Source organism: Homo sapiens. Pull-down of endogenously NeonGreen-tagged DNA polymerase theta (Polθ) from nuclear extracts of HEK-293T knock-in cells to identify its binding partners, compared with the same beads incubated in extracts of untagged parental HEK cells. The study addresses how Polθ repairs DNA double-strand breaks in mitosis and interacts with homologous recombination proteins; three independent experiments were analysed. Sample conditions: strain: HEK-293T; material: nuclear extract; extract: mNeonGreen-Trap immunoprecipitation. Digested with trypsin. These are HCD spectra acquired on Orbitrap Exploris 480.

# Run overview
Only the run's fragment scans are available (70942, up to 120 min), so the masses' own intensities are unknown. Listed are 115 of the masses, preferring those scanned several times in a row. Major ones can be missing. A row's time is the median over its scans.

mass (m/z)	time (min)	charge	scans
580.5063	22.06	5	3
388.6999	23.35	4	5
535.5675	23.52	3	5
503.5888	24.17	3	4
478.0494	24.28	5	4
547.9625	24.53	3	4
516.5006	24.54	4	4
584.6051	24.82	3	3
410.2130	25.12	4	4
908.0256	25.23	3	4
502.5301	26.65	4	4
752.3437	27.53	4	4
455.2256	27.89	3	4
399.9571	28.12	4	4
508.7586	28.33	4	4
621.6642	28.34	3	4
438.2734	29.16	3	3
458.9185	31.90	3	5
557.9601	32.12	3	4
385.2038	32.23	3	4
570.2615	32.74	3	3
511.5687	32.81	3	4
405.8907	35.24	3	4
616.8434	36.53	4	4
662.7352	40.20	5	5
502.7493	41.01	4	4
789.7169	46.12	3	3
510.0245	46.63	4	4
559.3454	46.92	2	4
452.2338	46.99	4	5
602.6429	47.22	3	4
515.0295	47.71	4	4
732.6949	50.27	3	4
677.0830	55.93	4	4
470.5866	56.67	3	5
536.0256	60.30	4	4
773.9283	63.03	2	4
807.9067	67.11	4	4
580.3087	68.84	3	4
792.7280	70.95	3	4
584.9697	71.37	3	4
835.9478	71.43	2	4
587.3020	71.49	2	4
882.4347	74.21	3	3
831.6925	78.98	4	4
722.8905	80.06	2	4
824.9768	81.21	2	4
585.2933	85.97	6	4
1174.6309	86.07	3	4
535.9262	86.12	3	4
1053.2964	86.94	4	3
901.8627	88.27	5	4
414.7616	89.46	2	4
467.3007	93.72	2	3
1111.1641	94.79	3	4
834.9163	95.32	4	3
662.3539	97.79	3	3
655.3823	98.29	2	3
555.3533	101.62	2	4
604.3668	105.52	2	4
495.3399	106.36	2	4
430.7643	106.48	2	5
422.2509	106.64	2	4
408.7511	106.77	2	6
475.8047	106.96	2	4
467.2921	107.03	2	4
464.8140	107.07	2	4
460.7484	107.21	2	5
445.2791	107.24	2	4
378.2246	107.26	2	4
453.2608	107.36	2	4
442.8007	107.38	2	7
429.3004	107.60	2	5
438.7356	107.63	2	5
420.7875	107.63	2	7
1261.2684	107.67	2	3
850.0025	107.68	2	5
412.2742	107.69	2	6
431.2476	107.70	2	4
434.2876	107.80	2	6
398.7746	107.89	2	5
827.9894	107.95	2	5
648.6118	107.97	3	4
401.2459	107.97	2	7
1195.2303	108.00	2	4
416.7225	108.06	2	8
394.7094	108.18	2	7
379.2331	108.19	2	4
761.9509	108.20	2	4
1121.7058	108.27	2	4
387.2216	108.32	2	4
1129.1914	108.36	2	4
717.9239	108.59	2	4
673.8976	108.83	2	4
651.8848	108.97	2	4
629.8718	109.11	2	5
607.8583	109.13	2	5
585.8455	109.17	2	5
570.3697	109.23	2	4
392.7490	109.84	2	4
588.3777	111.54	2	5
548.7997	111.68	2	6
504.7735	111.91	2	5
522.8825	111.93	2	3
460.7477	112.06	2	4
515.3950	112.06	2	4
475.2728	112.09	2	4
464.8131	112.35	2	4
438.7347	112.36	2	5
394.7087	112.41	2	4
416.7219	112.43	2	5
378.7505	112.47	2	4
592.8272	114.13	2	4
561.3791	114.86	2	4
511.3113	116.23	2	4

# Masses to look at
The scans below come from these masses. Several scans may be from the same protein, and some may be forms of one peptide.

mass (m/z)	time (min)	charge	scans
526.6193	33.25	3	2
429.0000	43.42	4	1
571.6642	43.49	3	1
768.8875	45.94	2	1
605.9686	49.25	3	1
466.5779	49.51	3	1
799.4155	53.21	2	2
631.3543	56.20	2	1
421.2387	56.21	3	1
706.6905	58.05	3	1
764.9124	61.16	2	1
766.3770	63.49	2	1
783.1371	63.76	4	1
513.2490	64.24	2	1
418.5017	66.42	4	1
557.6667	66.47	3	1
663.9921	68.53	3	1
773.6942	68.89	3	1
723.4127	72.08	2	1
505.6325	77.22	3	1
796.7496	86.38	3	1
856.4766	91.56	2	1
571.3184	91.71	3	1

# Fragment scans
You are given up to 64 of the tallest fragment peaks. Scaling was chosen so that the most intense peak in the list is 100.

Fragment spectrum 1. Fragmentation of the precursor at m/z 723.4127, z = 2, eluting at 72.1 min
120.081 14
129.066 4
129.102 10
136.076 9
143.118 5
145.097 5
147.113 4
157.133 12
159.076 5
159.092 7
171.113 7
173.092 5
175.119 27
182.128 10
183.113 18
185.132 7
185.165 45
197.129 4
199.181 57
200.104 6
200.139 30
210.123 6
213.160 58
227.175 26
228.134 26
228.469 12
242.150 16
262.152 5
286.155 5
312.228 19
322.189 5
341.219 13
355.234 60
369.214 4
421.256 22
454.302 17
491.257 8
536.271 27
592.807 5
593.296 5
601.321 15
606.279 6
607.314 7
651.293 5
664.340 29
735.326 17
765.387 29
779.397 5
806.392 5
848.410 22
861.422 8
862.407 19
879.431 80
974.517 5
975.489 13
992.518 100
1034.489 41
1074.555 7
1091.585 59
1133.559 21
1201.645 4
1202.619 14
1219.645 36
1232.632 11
Ion assignments: 992.518 is y_9 | 879.431 is y_8 | 355.234 is b_3 | 1091.585 is y_10 | 199.181 is a_2 | 1219.645 is y_11 | 200.139 is int. QV-28 | 765.387 is y_7 | 664.340 is y_6 | 175.119 is y_1 | 227.175 is b_2 | 228.134 is int. QV | 421.256 is y_3 | 862.407 is y_8-17 | 454.302 is b_4 | 242.150 is int. IQ | 601.321 is y_11-18(2+) | 1202.619 is y_11-17 | 120.081 is F immonium | 975.489 is y_9-17 | 341.219 is int. IQV | 861.422 is y_8-18 | 607.314 is y_5 | 1074.555 is y_10-17 | 322.189 is y_2 | 159.076 is int. TG | 129.066 is int. GA
Call: LIQVLNTGADVFR (0.99)
Probably mixed in: VLVVWIEDQTSR (2+), giving 213.160 is b_2 | 262.152 is y_2 | 312.228 is b_3 | 491.257 is y_4 | 735.326 is y_6 | 848.410 is y_7 | 1034.489 is y_8 | 1133.559 is y_9 | 1232.632 is y_10

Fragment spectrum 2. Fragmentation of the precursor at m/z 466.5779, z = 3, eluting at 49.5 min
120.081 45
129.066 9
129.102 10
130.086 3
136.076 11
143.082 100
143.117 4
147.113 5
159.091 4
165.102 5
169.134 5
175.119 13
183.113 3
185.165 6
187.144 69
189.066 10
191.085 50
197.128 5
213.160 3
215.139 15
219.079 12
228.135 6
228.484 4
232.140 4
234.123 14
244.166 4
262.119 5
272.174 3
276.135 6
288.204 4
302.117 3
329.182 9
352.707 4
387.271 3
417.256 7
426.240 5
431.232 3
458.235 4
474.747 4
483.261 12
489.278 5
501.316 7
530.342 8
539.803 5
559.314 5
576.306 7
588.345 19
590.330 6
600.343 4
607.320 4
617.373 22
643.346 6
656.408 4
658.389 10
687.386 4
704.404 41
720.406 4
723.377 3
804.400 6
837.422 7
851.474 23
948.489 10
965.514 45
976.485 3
Ion assignments: 187.144 is int. TI-28 | 191.085 is a_2 | 120.081 is F immonium | 965.514 is y_8 | 704.404 is y_6 | 851.474 is y_7 | 617.373 is y_5 | 215.139 is int. TI | 234.123 is int. NF-28 | 219.079 is b_2 | 483.261 is y_8(2+) | 129.102 is y_1-18 | 948.489 is y_8-17 | 329.182 is int. TIN | 530.342 is y_4 | 417.256 is y_3 | 228.135 is int. IN | 590.330 is y_10(2+) | 147.113 is y_1 | 197.128 is int. TI-18 | 539.803 is y_9(2+) | 426.240 is y_7(2+) | 262.119 is int. NF | 352.707 is y_6(2+) | 474.747 is y_8-17(2+) | 600.343 is y_5-17 | 130.086 is y_1-17 | 302.117 is b_3-18
Call: SMTINFSSLNRK (0.99)

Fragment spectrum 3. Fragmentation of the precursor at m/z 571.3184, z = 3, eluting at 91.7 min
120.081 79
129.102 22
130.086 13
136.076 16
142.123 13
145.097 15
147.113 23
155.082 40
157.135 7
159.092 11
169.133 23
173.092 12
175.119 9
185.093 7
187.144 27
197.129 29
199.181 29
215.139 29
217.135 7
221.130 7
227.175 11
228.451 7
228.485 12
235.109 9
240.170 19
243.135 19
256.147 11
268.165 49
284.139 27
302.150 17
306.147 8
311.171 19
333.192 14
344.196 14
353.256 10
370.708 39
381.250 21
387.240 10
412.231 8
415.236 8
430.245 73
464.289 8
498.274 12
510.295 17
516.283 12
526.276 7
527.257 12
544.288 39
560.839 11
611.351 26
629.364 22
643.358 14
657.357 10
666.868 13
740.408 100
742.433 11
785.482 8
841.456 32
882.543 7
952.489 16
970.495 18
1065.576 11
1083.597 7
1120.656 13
Ion assignments: 740.408 is y_6 | 120.081 is F immonium | 430.245 is y_3 | 268.165 is int. PGI | 155.082 is int. PG | 370.708 is y_6(2+) | 544.288 is y_4 | 841.456 is y_7 | 215.139 is b_2 | 199.181 is int. IL-28 | 197.129 is b_2-18 | 187.144 is a_2 | 284.139 is int. PW | 611.351 is b_6-18 | 147.113 is y_1 | 129.102 is y_1-18 | 629.364 is b_6 | 381.250 is int. PGIL | 243.135 is int. LE | 311.171 is int. PVN | 970.495 is y_8 | 302.150 is int. FPG | 510.295 is int. PGILE | 952.489 is y_8-18 | 344.196 is b_3-18 | 643.358 is y_5 | 333.192 is y_2 | 666.868 is y_12-18(2+) | 130.086 is y_1-17 | 527.257 is y_4-17 | 498.274 is b_5-18 | 516.283 is b_5 | 1065.576 is y_9-18 | 227.175 is int. IL | 159.092 is W immonium | 415.236 is int. FPGI | 412.231 is y_7-18(2+) | 526.276 is y_4-18
Call: LTFPGILETPVNPWK (0.99)

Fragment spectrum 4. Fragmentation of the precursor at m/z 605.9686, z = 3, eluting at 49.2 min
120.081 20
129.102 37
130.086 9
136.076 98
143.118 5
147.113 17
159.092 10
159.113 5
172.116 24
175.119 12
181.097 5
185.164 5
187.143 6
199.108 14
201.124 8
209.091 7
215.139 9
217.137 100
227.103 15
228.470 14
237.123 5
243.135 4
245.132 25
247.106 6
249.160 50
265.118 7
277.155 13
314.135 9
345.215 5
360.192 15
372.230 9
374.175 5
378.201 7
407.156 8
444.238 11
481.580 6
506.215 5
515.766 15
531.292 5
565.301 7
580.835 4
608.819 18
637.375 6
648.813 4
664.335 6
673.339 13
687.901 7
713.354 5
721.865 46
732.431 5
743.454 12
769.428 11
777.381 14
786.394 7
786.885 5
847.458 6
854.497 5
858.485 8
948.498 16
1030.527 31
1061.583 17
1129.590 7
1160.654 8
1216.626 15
Ion assignments: 217.137 is a_2 | 721.865 is y_13(2+) | 129.102 is y_1-18 | 1030.527 is y_9 | 245.132 is b_2 | 608.819 is y_11(2+) | 147.113 is y_1 | 515.766 is y_9(2+) | 1216.626 is y_11 | 227.103 is int. EP | 777.381 is y_14-18(2+) | 199.108 is int. EP-28 | 673.339 is y_12(2+) | 743.454 is y_6 | 130.086 is y_1-17 | 215.139 is int. IE-28 | 314.135 is int. PES | 372.230 is y_6(2+) | 858.485 is y_7 | 201.124 is y_2-17 | 786.394 is y_14(2+) | 209.091 is int. EP-18 | 565.301 is y_10(2+) | 1129.590 is y_10 | 664.335 is y_12-18(2+) | 481.580 is y_13(3+) | 713.354 is y_13-17(2+) | 374.175 is b_3 | 243.135 is int. IE
Call: MIEPESVGDDLRQQAK (0.99)
Probably mixed in: YLYTLVITDKEKAEK (3+), giving 277.155 is b_2 | 847.458 is y_7 | 948.498 is y_8 | 1061.583 is y_9 | 1160.654 is y_10

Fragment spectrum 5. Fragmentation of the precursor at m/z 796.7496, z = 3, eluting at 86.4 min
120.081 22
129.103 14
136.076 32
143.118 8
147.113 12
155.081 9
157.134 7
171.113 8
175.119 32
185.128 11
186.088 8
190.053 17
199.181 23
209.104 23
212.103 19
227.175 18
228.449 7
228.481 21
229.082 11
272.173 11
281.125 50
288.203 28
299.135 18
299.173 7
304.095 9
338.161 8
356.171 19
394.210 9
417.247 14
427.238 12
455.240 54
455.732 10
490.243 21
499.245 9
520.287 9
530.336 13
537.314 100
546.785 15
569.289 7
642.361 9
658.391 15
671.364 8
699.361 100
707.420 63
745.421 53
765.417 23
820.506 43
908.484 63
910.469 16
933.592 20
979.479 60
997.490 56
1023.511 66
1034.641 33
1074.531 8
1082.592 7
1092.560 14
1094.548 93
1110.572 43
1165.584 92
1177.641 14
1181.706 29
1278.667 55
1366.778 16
Ion assignments: 699.361 is b_6 | 1094.548 is y_9 | 1165.584 is y_10 | 1023.511 is y_8 | 908.484 is y_7 | 979.479 is b_10-18 | 997.490 is b_10 | 1278.667 is y_11 | 455.240 is b_4 | 745.421 is y_6 | 1110.572 is b_11 | 175.119 is y_1 | 136.076 is Y immonium | 288.203 is y_2 | 209.104 is b_2 | 120.081 is F immonium | 490.243 is b_10-18(2+) | 356.171 is b_3 | 212.103 is int. PGG | 299.135 is int. PGGS | 546.785 is b_11-18(2+) | 658.391 is y_5 | 1092.560 is b_11-18 | 417.247 is y_3 | 185.128 is int. LA | 455.732 is b_9(2+) | 155.081 is int. PG | 499.245 is b_10(2+) | 671.364 is a_6 | 338.161 is b_3-18 | 157.134 is int. LA-28
Call: HAFVPFPGGSILAADYSQLELR (0.99)
Probably mixed in: LLGQFTLIGIPPAPR (2+), giving 227.175 is b_2 | 272.173 is y_2 | 537.314 is y_5 | 707.420 is y_7 | 820.506 is y_8 | 933.592 is y_9 | 1034.641 is y_10 | 1181.706 is y_11 | 1366.778 is y_13

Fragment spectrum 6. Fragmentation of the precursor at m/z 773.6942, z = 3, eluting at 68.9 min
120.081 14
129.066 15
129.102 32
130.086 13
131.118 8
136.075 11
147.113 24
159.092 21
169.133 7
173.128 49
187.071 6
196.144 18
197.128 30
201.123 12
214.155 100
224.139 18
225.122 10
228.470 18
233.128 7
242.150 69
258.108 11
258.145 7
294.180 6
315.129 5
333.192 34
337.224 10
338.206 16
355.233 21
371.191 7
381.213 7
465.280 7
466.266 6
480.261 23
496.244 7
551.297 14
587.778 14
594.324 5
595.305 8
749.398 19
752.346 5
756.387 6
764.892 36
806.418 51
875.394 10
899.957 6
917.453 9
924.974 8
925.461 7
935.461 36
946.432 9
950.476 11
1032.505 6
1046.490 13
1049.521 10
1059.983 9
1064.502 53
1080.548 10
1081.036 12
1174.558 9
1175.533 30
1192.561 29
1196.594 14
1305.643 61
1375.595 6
Ion assignments: 173.128 is a_2 | 129.102 is y_1-18 | 147.113 is y_1 | 120.081 is F immonium | 130.086 is y_1-17 | 201.123 is b_2 | 136.075 is Y immonium | 875.394 is y_7 | 1059.983 is y_19(2+) | 946.432 is y_8 | 381.213 is y_3 | 496.244 is y_4 | 258.145 is b_3 | 294.180 is y_2 | 1375.595 is y_12 | 752.346 is y_13(2+)
Call: SLGEQMGIKENDAACYIDSFK (0.99)
Probably mixed in: QILQEEGPTAFWK (2+), giving 242.150 is b_2 | 333.192 is y_2 | 355.233 is b_3 | 480.261 is y_3 | 551.297 is y_4 | 749.398 is y_6 | 806.418 is y_7 | 935.461 is y_8 | 1064.502 is y_9 | 1192.561 is y_10 | 1305.643 is y_11

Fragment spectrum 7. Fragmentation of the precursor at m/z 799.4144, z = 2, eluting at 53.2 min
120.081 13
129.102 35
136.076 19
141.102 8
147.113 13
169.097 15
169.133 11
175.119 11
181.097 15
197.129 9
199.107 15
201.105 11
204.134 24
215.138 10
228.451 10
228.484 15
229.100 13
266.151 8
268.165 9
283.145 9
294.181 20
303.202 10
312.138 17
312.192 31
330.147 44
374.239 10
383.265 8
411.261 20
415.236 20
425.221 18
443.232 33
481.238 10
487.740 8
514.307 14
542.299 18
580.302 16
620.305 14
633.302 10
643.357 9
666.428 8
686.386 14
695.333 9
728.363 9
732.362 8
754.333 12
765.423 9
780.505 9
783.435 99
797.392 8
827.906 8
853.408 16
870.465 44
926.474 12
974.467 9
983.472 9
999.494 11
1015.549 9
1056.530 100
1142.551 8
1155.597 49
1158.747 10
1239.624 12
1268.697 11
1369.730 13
Ion assignments: 1056.530 is y_11 | 783.435 is y_8 | 1155.597 is y_12 | 330.147 is b_3 | 870.465 is y_9 | 129.102 is y_1-18 | 443.232 is b_4 | 312.192 is int. PTL | 204.134 is y_2 | 411.261 is int. PTLV | 415.236 is a_4 | 294.181 is int. PTL-18 | 425.221 is b_4-18 | 542.299 is b_5 | 312.138 is b_3-18 | 199.107 is int. PT | 181.097 is int. PT-18 | 686.386 is y_7 | 514.307 is a_5 | 1369.730 is y_14 | 147.113 is y_1 | 229.100 is b_2 | 201.105 is a_2 | 215.138 is int. TL | 481.238 is int. PPSQA | 374.239 is y_4 | 303.202 is y_3 | 197.129 is int. TL-18 | 728.363 is b_7 | 765.423 is y_8-18 | 797.392 is b_8-18
Call: MPTLVGESPPSQAVGK (0.99)

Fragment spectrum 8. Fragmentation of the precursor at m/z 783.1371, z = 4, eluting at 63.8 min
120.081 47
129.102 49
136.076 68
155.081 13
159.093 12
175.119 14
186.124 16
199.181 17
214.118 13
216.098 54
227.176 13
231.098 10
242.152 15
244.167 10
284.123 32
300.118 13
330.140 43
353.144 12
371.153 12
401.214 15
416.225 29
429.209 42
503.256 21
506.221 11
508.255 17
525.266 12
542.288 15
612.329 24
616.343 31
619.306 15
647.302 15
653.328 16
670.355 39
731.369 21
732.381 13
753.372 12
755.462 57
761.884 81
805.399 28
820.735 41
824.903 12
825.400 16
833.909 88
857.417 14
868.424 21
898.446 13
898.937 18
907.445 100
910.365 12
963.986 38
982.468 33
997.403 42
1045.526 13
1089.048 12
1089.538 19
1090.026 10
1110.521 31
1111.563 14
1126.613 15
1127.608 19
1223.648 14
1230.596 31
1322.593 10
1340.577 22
Ion assignments: 907.445 is y_17(2+) | 833.909 is y_16(2+) | 761.884 is y_14(2+) | 136.076 is Y immonium | 216.098 is b_2 | 120.081 is F immonium | 330.140 is b_3 | 429.209 is b_4 | 820.735 is y_23(3+) | 670.355 is b_6 | 963.986 is y_18(2+) | 982.468 is y_9 | 284.123 is int. PGE | 1230.596 is y_23(2+) | 616.343 is y_6 | 416.225 is y_4 | 805.399 is y_15(2+) | 612.329 is y_11(2+) | 868.424 is y_8 | 503.256 is y_5 | 731.369 is y_7 | 898.937 is y_17-17(2+) | 508.255 is y_14(3+) | 825.400 is y_16-17(2+) | 653.328 is b_6-17 | 186.124 is int. NV-28 | 401.214 is a_4 | 242.152 is int. LQ | 542.288 is b_5 | 647.302 is int. PGESYL | 1223.648 is y_11 | 175.119 is y_1 | 155.081 is int. PG | 300.118 is int. PSD | 898.446 is y_17-18(2+) | 214.118 is int. NV | 1045.526 is y_19(2+) | 371.153 is int. PGES | 824.903 is y_16-18(2+) | 525.266 is b_5-17 | 753.372 is y_14-17(2+)
Call: TNNVLQPGESYLFGSPSDIKNHDLSPGSR (0.99)

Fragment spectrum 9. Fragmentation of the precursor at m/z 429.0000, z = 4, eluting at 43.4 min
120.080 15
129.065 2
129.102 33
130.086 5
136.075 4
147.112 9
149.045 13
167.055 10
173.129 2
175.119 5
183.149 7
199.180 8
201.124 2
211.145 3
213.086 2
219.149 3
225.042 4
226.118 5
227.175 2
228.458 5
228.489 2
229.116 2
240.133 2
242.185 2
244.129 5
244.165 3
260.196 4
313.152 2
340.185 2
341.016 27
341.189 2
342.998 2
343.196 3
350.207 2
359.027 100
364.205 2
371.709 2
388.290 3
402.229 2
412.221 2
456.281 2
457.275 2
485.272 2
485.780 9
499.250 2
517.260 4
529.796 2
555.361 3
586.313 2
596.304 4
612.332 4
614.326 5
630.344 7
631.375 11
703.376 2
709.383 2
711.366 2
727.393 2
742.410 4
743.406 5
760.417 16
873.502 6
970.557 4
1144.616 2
Ion assignments: 129.102 is y_1-18 | 760.417 is y_6 | 631.375 is y_5 | 485.780 is y_8(2+) | 147.112 is y_1 | 199.180 is a_2 | 873.502 is y_7 | 130.086 is y_1-17 | 742.410 is y_6-18 | 260.196 is y_2 | 970.557 is y_8 | 343.196 is int. DKV | 388.290 is y_3 | 727.393 is b_13(2+) | 227.175 is b_2 | 1144.616 is y_10 | 485.272 is b_13(3+) | 456.281 is int. LDKV | 711.366 is int. PLENEK | 242.185 is y_2-18 | 340.185 is int. PLE | 371.709 is y_6-18(2+)
Call: ILDKVSSPLENEKLK (0.99)

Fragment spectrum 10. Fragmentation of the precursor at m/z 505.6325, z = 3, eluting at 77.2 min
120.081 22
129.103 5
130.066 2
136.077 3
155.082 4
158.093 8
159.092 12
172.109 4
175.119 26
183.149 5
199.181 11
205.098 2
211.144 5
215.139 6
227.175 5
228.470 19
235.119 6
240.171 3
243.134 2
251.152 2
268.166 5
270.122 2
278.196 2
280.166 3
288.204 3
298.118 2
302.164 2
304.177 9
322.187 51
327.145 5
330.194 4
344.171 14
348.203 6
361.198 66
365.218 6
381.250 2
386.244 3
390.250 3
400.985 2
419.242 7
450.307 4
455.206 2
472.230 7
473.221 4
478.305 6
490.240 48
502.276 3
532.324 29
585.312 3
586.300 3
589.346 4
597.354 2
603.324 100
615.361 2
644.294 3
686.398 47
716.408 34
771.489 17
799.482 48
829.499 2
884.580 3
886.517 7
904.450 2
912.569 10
Ion assignments: 603.324 is y_4 | 361.198 is y_2 | 322.187 is b_3 | 490.240 is y_3 | 799.482 is b_8 | 686.398 is b_7 | 716.408 is y_5 | 532.324 is b_5 | 175.119 is y_1 | 771.489 is a_8 | 344.171 is y_2-17 | 159.092 is W immonium | 199.181 is int. LI-28 | 912.569 is b_9 | 304.177 is b_3-18 | 158.093 is y_1-17 | 886.517 is y_7 | 472.230 is y_3-18 | 419.242 is b_4 | 215.139 is int. LE-28 | 235.119 is int. HP | 478.305 is int. PLPGL | 365.218 is int. PLPG | 348.203 is int. LHP | 268.166 is int. LPG | 183.149 is int. PL-28 | 227.175 is int. LI | 211.144 is int. PL | 155.082 is int. PG | 586.300 is y_4-17 | 585.312 is y_4-18 | 829.499 is y_6 | 243.134 is int. LE | 251.152 is int. LH | 597.354 is y_10(2+) | 381.250 is int. LPGL | 302.164 is y_4(2+)
Call: ALHPLPGLILEWR (0.99)

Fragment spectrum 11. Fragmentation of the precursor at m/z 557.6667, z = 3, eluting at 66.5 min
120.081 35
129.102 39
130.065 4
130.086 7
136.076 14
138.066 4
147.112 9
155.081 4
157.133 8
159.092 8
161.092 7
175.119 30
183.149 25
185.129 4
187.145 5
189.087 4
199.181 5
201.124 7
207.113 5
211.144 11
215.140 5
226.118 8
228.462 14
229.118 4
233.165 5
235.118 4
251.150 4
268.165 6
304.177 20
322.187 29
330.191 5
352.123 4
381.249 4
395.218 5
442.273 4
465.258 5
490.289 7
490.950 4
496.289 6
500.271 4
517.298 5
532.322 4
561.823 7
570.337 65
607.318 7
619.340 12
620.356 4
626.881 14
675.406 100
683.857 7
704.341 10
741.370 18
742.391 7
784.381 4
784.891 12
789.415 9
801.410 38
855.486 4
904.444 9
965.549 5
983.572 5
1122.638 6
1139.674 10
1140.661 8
Compared with scan 10, the neutral mass is about 156.10 Da heavier. Recurring here: scan 10's b_3, b_5 and y_1. Shifted by that mass, divided by the ion's charge: scan 10's y_2 to 517.298 (y_3 here), y_10(2+) to 675.406 (y_11(2+) here).
Ion assignments: 675.406 is y_11(2+) | 570.337 is y_9(2+) | 175.119 is y_1 | 322.187 is b_3 | 183.149 is int. PL-28 | 304.177 is b_3-18 | 626.881 is y_10(2+) | 211.144 is int. PL | 1139.674 is y_9 | 157.133 is a_2 | 159.092 is W immonium | 561.823 is y_9-17(2+) | 1122.638 is y_9-17 | 268.165 is int. LPG | 496.289 is y_12(3+) | 517.298 is y_3 | 532.322 is b_5 | 500.271 is y_3-17 | 251.150 is int. LH | 855.486 is y_6-17 | 155.081 is int. PG | 381.249 is int. LPGL | 235.118 is int. HP | 185.129 is b_2
Call: ALHPLPGLILEWRR (0.90)

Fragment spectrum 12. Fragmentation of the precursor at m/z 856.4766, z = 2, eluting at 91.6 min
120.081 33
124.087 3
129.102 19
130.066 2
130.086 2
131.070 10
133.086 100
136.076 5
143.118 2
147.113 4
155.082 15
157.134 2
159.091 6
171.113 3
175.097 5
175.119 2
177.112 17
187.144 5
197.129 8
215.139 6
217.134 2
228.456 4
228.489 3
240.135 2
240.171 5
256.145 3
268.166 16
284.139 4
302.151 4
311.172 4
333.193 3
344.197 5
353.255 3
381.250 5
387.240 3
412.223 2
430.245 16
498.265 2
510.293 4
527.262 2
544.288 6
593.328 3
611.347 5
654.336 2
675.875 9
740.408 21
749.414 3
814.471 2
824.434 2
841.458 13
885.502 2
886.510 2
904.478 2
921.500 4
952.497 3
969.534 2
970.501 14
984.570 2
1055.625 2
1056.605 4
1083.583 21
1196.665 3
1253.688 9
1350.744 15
Same neutral mass as scan 3, in a different charge state and at about the same time. Shared peaks include scan 3's b_2, y_1, y_2, y_3, y_4, y_6, y_7 and y_8.
Ion assignments: 120.081 is F immonium | 1083.583 is y_9 | 740.408 is y_6 | 129.102 is y_1-18 | 268.166 is int. PGI | 430.245 is y_3 | 155.082 is int. PG | 1350.744 is y_12 | 970.501 is y_8 | 841.458 is y_7 | 1253.688 is y_11 | 675.875 is y_12(2+) | 197.129 is b_2-18 | 215.139 is b_2 | 159.091 is W immonium | 544.288 is y_4 | 344.197 is b_3-18 | 381.250 is int. PGIL | 187.144 is a_2 | 510.293 is int. PGILE | 284.139 is int. PW | 302.151 is int. FPG | 147.113 is y_1 | 311.172 is int. PVN | 1196.665 is y_10 | 952.497 is y_8-18 | 333.193 is y_2 | 171.113 is int. GI | 749.414 is y_13(2+) | 256.145 is int. PW-28 | 527.262 is y_4-17 | 143.118 is int. GI-28 | 412.223 is y_7-18(2+) | 824.434 is y_7-17 | 130.086 is y_1-17
Call: LTFPGILETPVNPWK (0.99)

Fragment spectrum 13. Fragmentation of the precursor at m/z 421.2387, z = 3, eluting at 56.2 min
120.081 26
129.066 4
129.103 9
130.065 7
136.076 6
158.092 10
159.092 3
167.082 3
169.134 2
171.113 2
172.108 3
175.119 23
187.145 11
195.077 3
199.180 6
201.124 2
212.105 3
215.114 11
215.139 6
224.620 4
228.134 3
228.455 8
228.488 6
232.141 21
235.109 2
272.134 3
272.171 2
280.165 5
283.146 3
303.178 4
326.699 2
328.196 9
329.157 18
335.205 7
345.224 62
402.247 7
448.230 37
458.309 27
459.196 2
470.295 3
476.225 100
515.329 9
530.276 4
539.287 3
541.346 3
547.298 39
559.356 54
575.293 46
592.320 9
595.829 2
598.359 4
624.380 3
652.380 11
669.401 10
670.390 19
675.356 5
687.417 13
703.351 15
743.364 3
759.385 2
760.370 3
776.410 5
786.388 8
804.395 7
Ion assignments: 476.225 is b_4 | 345.224 is y_3 | 559.356 is y_5 | 575.293 is b_5 | 547.298 is a_5 | 448.230 is a_4 | 458.309 is y_4 | 120.081 is F immonium | 175.119 is y_1 | 232.141 is y_2 | 670.390 is y_6-17 | 329.157 is b_3 | 703.351 is b_6 | 687.417 is y_6 | 187.145 is int. TI-28 | 215.114 is y_2-17 | 158.092 is y_1-17 | 669.401 is y_6-18 | 328.196 is y_3-17 | 786.388 is b_7-18 | 804.395 is b_7 | 335.205 is y_6-18(2+) | 215.139 is int. TI | 776.410 is a_7 | 675.356 is a_6 | 541.346 is y_5-18 | 272.134 is b_2 | 228.134 is int. VQ | 459.196 is b_4-17 | 171.113 is int. LG
Call: RDGFVQTILGR (0.99)

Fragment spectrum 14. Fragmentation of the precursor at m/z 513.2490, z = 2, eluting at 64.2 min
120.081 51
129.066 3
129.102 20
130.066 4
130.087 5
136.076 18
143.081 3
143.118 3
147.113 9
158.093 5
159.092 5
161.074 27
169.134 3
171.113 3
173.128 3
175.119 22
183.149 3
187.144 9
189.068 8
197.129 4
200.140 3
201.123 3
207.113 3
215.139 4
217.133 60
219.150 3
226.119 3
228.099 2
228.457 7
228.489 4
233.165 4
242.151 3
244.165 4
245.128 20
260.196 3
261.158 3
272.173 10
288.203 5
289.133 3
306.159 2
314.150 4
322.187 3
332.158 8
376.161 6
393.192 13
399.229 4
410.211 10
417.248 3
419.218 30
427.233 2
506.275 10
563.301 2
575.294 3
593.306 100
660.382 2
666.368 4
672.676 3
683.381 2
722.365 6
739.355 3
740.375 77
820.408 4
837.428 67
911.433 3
Ion assignments: 593.306 is y_5 | 740.375 is y_6 | 837.428 is y_7 | 120.081 is F immonium | 419.218 is y_7(2+) | 161.074 is a_2 | 175.119 is y_1 | 245.128 is y_4-17(2+) | 393.192 is y_3 | 506.275 is y_4 | 410.211 is y_7-18(2+) | 189.068 is b_2 | 332.158 is int. PFS | 722.365 is y_6-18 | 376.161 is y_3-17 | 158.093 is y_1-17 | 314.150 is int. PFS-18 | 820.408 is y_7-17 | 289.133 is y_2-17 | 201.123 is int. SI | 575.294 is y_5-18 | 173.128 is int. SI-28 | 306.159 is y_2
Call: GMPFSISMR (0.99)

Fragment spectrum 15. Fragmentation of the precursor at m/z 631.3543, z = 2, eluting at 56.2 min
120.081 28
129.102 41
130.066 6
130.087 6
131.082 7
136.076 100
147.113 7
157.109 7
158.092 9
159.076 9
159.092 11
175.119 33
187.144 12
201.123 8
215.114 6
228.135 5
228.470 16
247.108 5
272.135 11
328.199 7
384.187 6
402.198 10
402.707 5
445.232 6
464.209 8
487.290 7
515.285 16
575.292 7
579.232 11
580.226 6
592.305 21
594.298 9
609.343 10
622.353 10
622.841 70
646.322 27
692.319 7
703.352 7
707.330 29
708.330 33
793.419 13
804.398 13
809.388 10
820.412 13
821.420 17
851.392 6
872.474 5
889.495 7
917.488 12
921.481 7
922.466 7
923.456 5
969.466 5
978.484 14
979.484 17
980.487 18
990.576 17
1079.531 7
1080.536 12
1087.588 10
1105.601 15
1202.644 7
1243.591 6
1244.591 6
Same neutral mass as scan 13, in a different charge state and at about the same time. The peaks in common include scan 13's b_2, b_5, b_6, b_7 and y_1.
Ion assignments: 622.841 is precursor-17(2+) | 175.119 is y_1 | 120.081 is F immonium | 990.576 is y_9 | 1105.601 is y_10 | 804.398 is b_7 | 917.488 is b_8 | 272.135 is b_2 | 1087.588 is b_10 | 622.353 is precursor-18(2+) | 158.092 is y_1-17 | 703.352 is b_6 | 157.109 is y_1-18 | 575.292 is b_5 | 889.495 is a_8 | 328.199 is y_3-17 | 215.114 is y_2-17 | 402.707 is b_7(2+)
Call: RDGFVQTILGR (0.99)
Probably mixed in: KGTDIMYTGTLDCWRK (3+), giving 147.113 is y_1 | 402.198 is b_4 | 515.285 is b_5 | 592.305 is y_4 | 646.322 is b_6 | 707.330 is y_5 | 809.388 is b_7 | 820.412 is y_6 | 978.484 is y_8 | 1079.531 is y_9

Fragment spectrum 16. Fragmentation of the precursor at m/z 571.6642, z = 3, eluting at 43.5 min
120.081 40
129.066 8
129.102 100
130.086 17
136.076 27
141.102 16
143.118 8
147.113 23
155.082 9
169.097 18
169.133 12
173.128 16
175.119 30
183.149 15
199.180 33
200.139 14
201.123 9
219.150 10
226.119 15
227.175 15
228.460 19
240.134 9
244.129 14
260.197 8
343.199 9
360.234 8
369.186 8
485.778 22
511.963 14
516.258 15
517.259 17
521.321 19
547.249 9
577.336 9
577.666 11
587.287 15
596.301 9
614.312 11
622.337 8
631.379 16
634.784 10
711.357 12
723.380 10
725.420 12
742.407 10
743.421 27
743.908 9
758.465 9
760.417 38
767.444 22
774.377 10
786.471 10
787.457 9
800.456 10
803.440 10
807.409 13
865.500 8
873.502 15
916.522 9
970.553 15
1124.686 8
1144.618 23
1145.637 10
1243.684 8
The same neutral mass as scan 9, in a different charge state and at about the same time. Shared peaks include scan 9's y_1, y_2, y_5, y_6, y_7, y_8, y_8(2+) and y_10.
Ion assignments: 129.102 is y_1-18 | 760.417 is y_6 | 199.180 is a_2 | 743.421 is b_7 | 147.113 is y_1 | 1144.618 is y_10 | 485.778 is y_8(2+) | 130.086 is y_1-17 | 631.379 is y_5 | 873.502 is y_7 | 227.175 is b_2 | 970.553 is y_8 | 725.420 is b_7-18 | 742.407 is y_6-18 | 800.456 is y_14(2+) | 343.199 is int. DKV | 743.908 is y_13(2+) | 260.197 is y_2 | 1243.684 is y_11
Call: ILDKVSSPLENEKLK (0.99)

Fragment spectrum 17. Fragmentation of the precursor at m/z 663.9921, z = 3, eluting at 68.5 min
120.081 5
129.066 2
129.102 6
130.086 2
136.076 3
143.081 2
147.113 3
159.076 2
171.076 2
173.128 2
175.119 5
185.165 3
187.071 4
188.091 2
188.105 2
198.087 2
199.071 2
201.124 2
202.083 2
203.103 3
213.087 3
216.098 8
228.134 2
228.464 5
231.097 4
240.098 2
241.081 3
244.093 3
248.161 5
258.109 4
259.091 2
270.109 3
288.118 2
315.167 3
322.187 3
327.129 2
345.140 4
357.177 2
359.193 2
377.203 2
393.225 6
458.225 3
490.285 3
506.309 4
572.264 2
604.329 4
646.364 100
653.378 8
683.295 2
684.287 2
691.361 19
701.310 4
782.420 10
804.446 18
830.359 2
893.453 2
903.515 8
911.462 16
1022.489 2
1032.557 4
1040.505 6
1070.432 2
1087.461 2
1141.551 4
Ion assignments: 691.361 is y_6 | 804.446 is y_7 | 216.098 is b_2 | 903.515 is y_8 | 129.102 is y_1-18 | 248.161 is y_2 | 701.310 is b_6 | 1032.557 is y_9 | 345.140 is b_3 | 604.329 is y_5 | 147.113 is y_1 | 315.167 is int. ISN | 458.225 is b_4 | 490.285 is y_4 | 327.129 is b_3-18 | 377.203 is y_3 | 684.287 is b_6-17 | 359.193 is y_3-18 | 357.177 is int. ELN | 1070.432 is b_9-17 | 1087.461 is b_9 | 130.086 is y_1-17 | 199.071 is b_2-17 | 572.264 is b_5 | 683.295 is b_6-18 | 830.359 is b_7 | 198.087 is b_2-18 | 188.105 is a_2
Call: NTELNEEQEVISNLETK (0.99)
Probably mixed in: ADTEEEFLAFR (2+), giving 175.119 is y_1 | 187.071 is b_2 | 288.118 is b_3 | 322.187 is y_2 | 393.225 is y_3 | 506.309 is y_4 | 653.378 is y_5 | 782.420 is y_6 | 911.462 is y_7 | 1040.505 is y_8 | 1141.551 is y_9

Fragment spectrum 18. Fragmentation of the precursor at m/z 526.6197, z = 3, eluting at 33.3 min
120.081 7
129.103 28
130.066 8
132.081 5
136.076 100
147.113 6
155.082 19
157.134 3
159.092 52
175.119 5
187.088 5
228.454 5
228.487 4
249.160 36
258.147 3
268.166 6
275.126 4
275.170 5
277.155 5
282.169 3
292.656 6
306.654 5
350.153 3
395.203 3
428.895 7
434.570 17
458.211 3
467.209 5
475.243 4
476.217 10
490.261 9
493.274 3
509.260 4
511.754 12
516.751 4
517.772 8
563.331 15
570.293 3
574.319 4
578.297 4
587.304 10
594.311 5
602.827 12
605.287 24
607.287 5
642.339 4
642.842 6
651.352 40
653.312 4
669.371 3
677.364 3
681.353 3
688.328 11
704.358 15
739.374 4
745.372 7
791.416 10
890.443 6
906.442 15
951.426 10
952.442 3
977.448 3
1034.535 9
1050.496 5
Ion assignments: 136.076 is Y immonium | 651.352 is y_11(2+) | 249.160 is a_2 | 129.103 is y_1-18 | 155.082 is int. PG | 434.570 is y_11(3+) | 906.442 is y_7 | 563.331 is y_4 | 602.827 is y_10(2+) | 791.416 is y_6 | 1034.535 is y_8 | 517.772 is y_8(2+) | 642.842 is y_11-17(2+) | 147.113 is y_1 | 268.166 is int. LPG | 277.155 is b_2 | 594.311 is y_10-17(2+) | 574.319 is y_9(2+) | 509.260 is y_8-17(2+) | 282.169 is y_4(2+)
Call: YLPGIKDNNPYRK (0.99)
Probably mixed in: HKEPGSGSGGGVYWVDSQQK (4+), giving 275.170 is y_2 | 395.203 is b_3 | 490.261 is y_4 | 605.287 is y_5 | 704.358 is y_6 | 890.443 is y_7 | 951.426 is b_11 | 1050.496 is b_12

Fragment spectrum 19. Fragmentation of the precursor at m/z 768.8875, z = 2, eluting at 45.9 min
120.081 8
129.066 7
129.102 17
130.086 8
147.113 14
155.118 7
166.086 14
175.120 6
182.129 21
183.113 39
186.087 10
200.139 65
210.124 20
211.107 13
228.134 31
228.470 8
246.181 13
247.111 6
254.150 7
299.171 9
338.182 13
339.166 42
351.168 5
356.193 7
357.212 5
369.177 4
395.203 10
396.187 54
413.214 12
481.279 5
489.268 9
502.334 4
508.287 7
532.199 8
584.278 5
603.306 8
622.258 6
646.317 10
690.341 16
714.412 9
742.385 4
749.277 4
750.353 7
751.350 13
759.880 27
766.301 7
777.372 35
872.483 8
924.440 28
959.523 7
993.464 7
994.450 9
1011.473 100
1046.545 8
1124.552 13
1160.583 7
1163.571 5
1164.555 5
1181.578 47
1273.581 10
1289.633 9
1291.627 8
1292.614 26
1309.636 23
Ion assignments: 1011.473 is y_9 | 200.139 is a_2 | 396.187 is b_4-17 | 1181.578 is y_11 | 339.166 is b_3-17 | 777.372 is y_7 | 228.134 is b_2 | 924.440 is y_8 | 759.880 is precursor-18(2+) | 1292.614 is y_12-17 | 1309.636 is y_12 | 210.124 is b_2-18 | 129.102 is y_1-18 | 690.341 is y_6 | 147.113 is y_1 | 211.107 is b_2-17 | 1124.552 is y_10 | 338.182 is b_3-18 | 246.181 is y_2 | 413.214 is b_4 | 646.317 is y_12-18(2+) | 1273.581 is b_12-18 | 186.087 is int. QG | 395.203 is b_4-18 | 489.268 is y_4 | 994.450 is y_9-17 | 299.171 is int. QGI | 120.081 is F immonium | 603.306 is y_5 | 130.086 is y_1-17 | 1291.627 is y_12-18 | 356.193 is b_3 | 508.287 is b_5-18 | 993.464 is y_9-18 | 1164.555 is y_11-17 | 357.212 is y_3-18 | 1163.571 is y_11-18 | 742.385 is b_7-18
Call: QVQGISFSSNNEVK (0.99)
Probably mixed in: VM[+15.9949]ENSSGTPDILTR (2+), giving 175.120 is y_1 | 247.111 is b_2 | 502.334 is y_4 | 714.412 is y_6 | 872.483 is y_8 | 1046.545 is y_10 | 1160.583 is y_11 | 1289.633 is y_12

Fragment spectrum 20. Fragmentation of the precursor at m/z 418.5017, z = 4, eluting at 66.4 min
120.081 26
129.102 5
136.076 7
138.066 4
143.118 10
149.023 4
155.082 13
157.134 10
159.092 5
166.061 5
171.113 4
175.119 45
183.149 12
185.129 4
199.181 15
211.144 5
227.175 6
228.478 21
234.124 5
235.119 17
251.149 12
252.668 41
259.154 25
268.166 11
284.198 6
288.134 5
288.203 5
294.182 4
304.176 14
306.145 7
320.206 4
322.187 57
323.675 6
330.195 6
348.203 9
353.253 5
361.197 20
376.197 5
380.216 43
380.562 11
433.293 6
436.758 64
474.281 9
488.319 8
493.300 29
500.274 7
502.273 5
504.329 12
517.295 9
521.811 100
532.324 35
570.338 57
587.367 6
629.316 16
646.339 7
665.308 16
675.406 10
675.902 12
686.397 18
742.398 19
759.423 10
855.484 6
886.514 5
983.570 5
The same neutral mass as scan 11, at another charge and at about the same time. Recurring here: that scan's b_2, b_3, b_5, y_1, y_3, y_9(2+) and y_11(2+).
Ion assignments: 521.811 is y_8(2+) | 436.758 is y_6(2+) | 570.338 is y_9(2+) | 322.187 is b_3 | 175.119 is y_1 | 380.216 is y_5(2+) | 532.324 is b_5 | 493.300 is y_7(2+) | 259.154 is y_3(2+) | 742.398 is y_5-17 | 686.397 is b_7 | 235.119 is int. HP | 629.316 is y_4-17 | 199.181 is int. LI-28 | 304.176 is b_3-18 | 155.082 is int. PG | 183.149 is int. PL-28 | 675.902 is y_11(2+) M+1 | 251.149 is int. LH | 504.329 is a_5 | 380.562 is y_9(3+) | 268.166 is int. LPG | 143.118 is int. GL-28 | 157.134 is a_2 | 759.423 is y_5 | 675.406 is y_11(2+) | 517.295 is y_3 | 348.203 is int. LHP | 500.274 is y_3-17 | 646.339 is y_4 | 855.484 is y_6-17 | 227.175 is int. LI | 284.198 is int. GLI | 323.675 is y_4(2+) | 159.092 is W immonium | 211.144 is int. PL | 185.129 is b_2 | 171.113 is int. GL
Call: ALHPLPGLILEWRR (0.99)

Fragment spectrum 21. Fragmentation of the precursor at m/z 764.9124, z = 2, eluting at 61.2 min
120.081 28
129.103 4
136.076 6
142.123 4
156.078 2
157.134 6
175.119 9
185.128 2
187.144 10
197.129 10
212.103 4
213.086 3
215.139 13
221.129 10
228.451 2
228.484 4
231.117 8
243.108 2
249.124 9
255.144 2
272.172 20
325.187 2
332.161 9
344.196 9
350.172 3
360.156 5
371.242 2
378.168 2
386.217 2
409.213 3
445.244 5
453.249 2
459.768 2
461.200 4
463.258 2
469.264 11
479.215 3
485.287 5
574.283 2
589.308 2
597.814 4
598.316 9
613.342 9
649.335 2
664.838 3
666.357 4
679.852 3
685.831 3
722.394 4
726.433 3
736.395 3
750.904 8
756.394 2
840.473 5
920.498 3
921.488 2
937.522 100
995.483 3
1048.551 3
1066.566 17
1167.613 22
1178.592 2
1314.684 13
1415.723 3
Ion assignments: 937.522 is y_8 | 120.081 is F immonium | 1167.613 is y_10 | 272.172 is y_2 | 1066.566 is y_9 | 215.139 is b_2 | 1314.684 is y_11 | 469.264 is y_8(2+) | 197.129 is b_2-18 | 221.129 is int. TF-28 | 187.144 is a_2 | 613.342 is y_5 | 249.124 is int. TF | 344.196 is b_3-18 | 332.161 is int. TFT-18 | 175.119 is y_1 | 360.156 is int. FTE-18 | 445.244 is b_4-18 | 840.473 is y_7 | 485.287 is y_4 | 212.103 is int. PN | 666.357 is int. PNIQNV | 726.433 is y_6 | 920.498 is y_8-17 | 1048.551 is y_9-18 | 479.215 is int. TFTE | 350.172 is int. TFT | 1415.723 is y_12 | 371.242 is y_3 | 463.258 is b_4 | 255.144 is y_2-17 | 325.187 is int. PNI | 378.168 is int. FTE | 574.283 is b_5-18 | 243.108 is int. QN | 649.335 is y_11-17(2+) | 756.394 is precursor-17(2+) | 453.249 is int. PNIQ
Call: ITFTEPNIQNVPR (0.99)

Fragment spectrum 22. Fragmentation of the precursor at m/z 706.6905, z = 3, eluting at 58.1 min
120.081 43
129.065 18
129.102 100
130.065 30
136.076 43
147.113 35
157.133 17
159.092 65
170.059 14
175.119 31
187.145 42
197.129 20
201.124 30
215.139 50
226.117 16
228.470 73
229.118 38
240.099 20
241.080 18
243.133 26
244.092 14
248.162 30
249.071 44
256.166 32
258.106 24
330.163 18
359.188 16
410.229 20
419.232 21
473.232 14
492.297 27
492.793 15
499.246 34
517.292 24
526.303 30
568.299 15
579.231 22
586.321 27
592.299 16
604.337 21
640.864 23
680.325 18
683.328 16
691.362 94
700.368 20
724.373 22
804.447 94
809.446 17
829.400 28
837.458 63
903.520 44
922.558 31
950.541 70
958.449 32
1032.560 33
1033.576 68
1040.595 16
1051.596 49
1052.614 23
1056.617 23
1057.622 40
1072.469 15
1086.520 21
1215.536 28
Relative to scan 17, the neutral mass is about 128.10 Da heavier. Recurring here: that scan's y_1, y_2, y_5, y_6, y_7, y_8 and y_9. Shifted by that mass: that scan's b_3 to 473.232 (b_4 here), b_4 to 586.321 (b_5 here), b_5 to 700.368 (b_6 here), b_6 to 829.400 (b_7 here), b_7 to 958.449 (b_8 here).
Ion assignments: 129.102 is y_1-18 | 691.362 is y_6 | 804.447 is y_7 | 903.520 is y_8 | 147.113 is y_1 | 1032.560 is y_9 | 958.449 is b_8 | 248.162 is y_2 | 1215.536 is b_10 | 829.400 is b_7 | 586.321 is b_5 | 1086.520 is b_9 | 604.337 is y_5 | 700.368 is b_6 | 683.328 is b_6-17 | 592.299 is y_15(3+) | 226.117 is b_2-17 | 359.188 is y_3-18 | 568.299 is b_5-18 | 473.232 is b_4
Call: KNTELNEEQEVISNLETK (0.99)

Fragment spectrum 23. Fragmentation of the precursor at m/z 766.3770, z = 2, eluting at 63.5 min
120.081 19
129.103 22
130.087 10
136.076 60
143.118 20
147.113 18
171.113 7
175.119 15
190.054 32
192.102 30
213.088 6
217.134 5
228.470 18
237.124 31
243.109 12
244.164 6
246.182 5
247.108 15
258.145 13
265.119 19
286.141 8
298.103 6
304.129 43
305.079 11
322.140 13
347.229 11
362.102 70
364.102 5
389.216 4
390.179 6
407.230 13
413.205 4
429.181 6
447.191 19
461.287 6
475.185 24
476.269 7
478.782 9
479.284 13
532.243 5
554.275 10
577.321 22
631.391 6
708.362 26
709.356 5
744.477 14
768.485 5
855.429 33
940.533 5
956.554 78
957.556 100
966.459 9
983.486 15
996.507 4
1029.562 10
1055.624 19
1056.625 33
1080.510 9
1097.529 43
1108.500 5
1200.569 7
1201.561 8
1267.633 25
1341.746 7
Ion assignments: 136.076 is Y immonium | 1097.529 is y_9 | 304.129 is b_3-18 | 855.429 is y_7 | 237.124 is a_2 | 708.362 is y_6 | 1267.633 is y_11 | 129.103 is y_1-18 | 577.321 is y_5 | 265.119 is b_2 | 120.081 is F immonium | 147.113 is y_1 | 983.486 is y_8 | 247.108 is b_2-18 | 322.140 is b_3 | 347.229 is y_3 | 130.087 is y_1-17 | 1080.510 is y_9-17 | 966.459 is y_8-17 | 476.269 is y_4 | 390.179 is int. NQF | 246.182 is y_2 | 532.243 is b_5-17
Call: YTGINQFMTETVK (0.99)

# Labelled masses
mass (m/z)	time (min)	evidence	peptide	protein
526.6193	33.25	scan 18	YLPGIKDNNPYRK	POLQ
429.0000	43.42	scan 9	ILDKVSSPLENEKLK	POLQ
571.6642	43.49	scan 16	ILDKVSSPLENEKLK	POLQ
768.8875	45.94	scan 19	QVQGISFSSNNEVK	POLQ
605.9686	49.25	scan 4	MIEPESVGDDLRQQAK	POLQ
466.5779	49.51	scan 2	SMTINFSSLNRK	POLQ
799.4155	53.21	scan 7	MPTLVGESPPSQAVGK	POLQ
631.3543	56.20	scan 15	RDGFVQTILGR	POLQ
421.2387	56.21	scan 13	RDGFVQTILGR	POLQ
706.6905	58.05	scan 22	KNTELNEEQEVISNLETK	POLQ
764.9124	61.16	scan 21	ITFTEPNIQNVPR	POLQ
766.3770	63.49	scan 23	YTGINQFMTETVK	POLQ
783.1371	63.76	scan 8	TNNVLQPGESYLFGSPSDIKNHDLSPGSR	POLQ
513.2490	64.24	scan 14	GMPFSISMR	POLQ
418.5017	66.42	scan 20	ALHPLPGLILEWRR	POLQ
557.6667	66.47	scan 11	ALHPLPGLILEWRR	POLQ
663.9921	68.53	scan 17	NTELNEEQEVISNLETK	POLQ
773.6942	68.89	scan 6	SLGEQMGIKENDAACYIDSFK	POLQ
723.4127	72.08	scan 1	LIQVLNTGADVFR	POLQ
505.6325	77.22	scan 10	ALHPLPGLILEWR	POLQ
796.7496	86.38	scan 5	HAFVPFPGGSILAADYSQLELR	POLQ
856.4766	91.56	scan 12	LTFPGILETPVNPWK	POLQ
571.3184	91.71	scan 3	LTFPGILETPVNPWK	POLQ

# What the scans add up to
- Scans 1, 2, 3, 4, 5, 6, 7, 8, 9, 10, 11, 12, 13, 14, 15, 16, 17, 18, 19, 20, 21, 22 and 23: 19 peptides of DNA polymerase theta (POLQ, O75417). These scans cover residues 1645-1702, 1747-1790, 2189-2202, 2242-2254, 2260-2275, 2307-2337, 2348-2360, 2368-2383, 2397-2417, 2420-2432, 2436-2446 and 2449-2461 of its 2590 residues.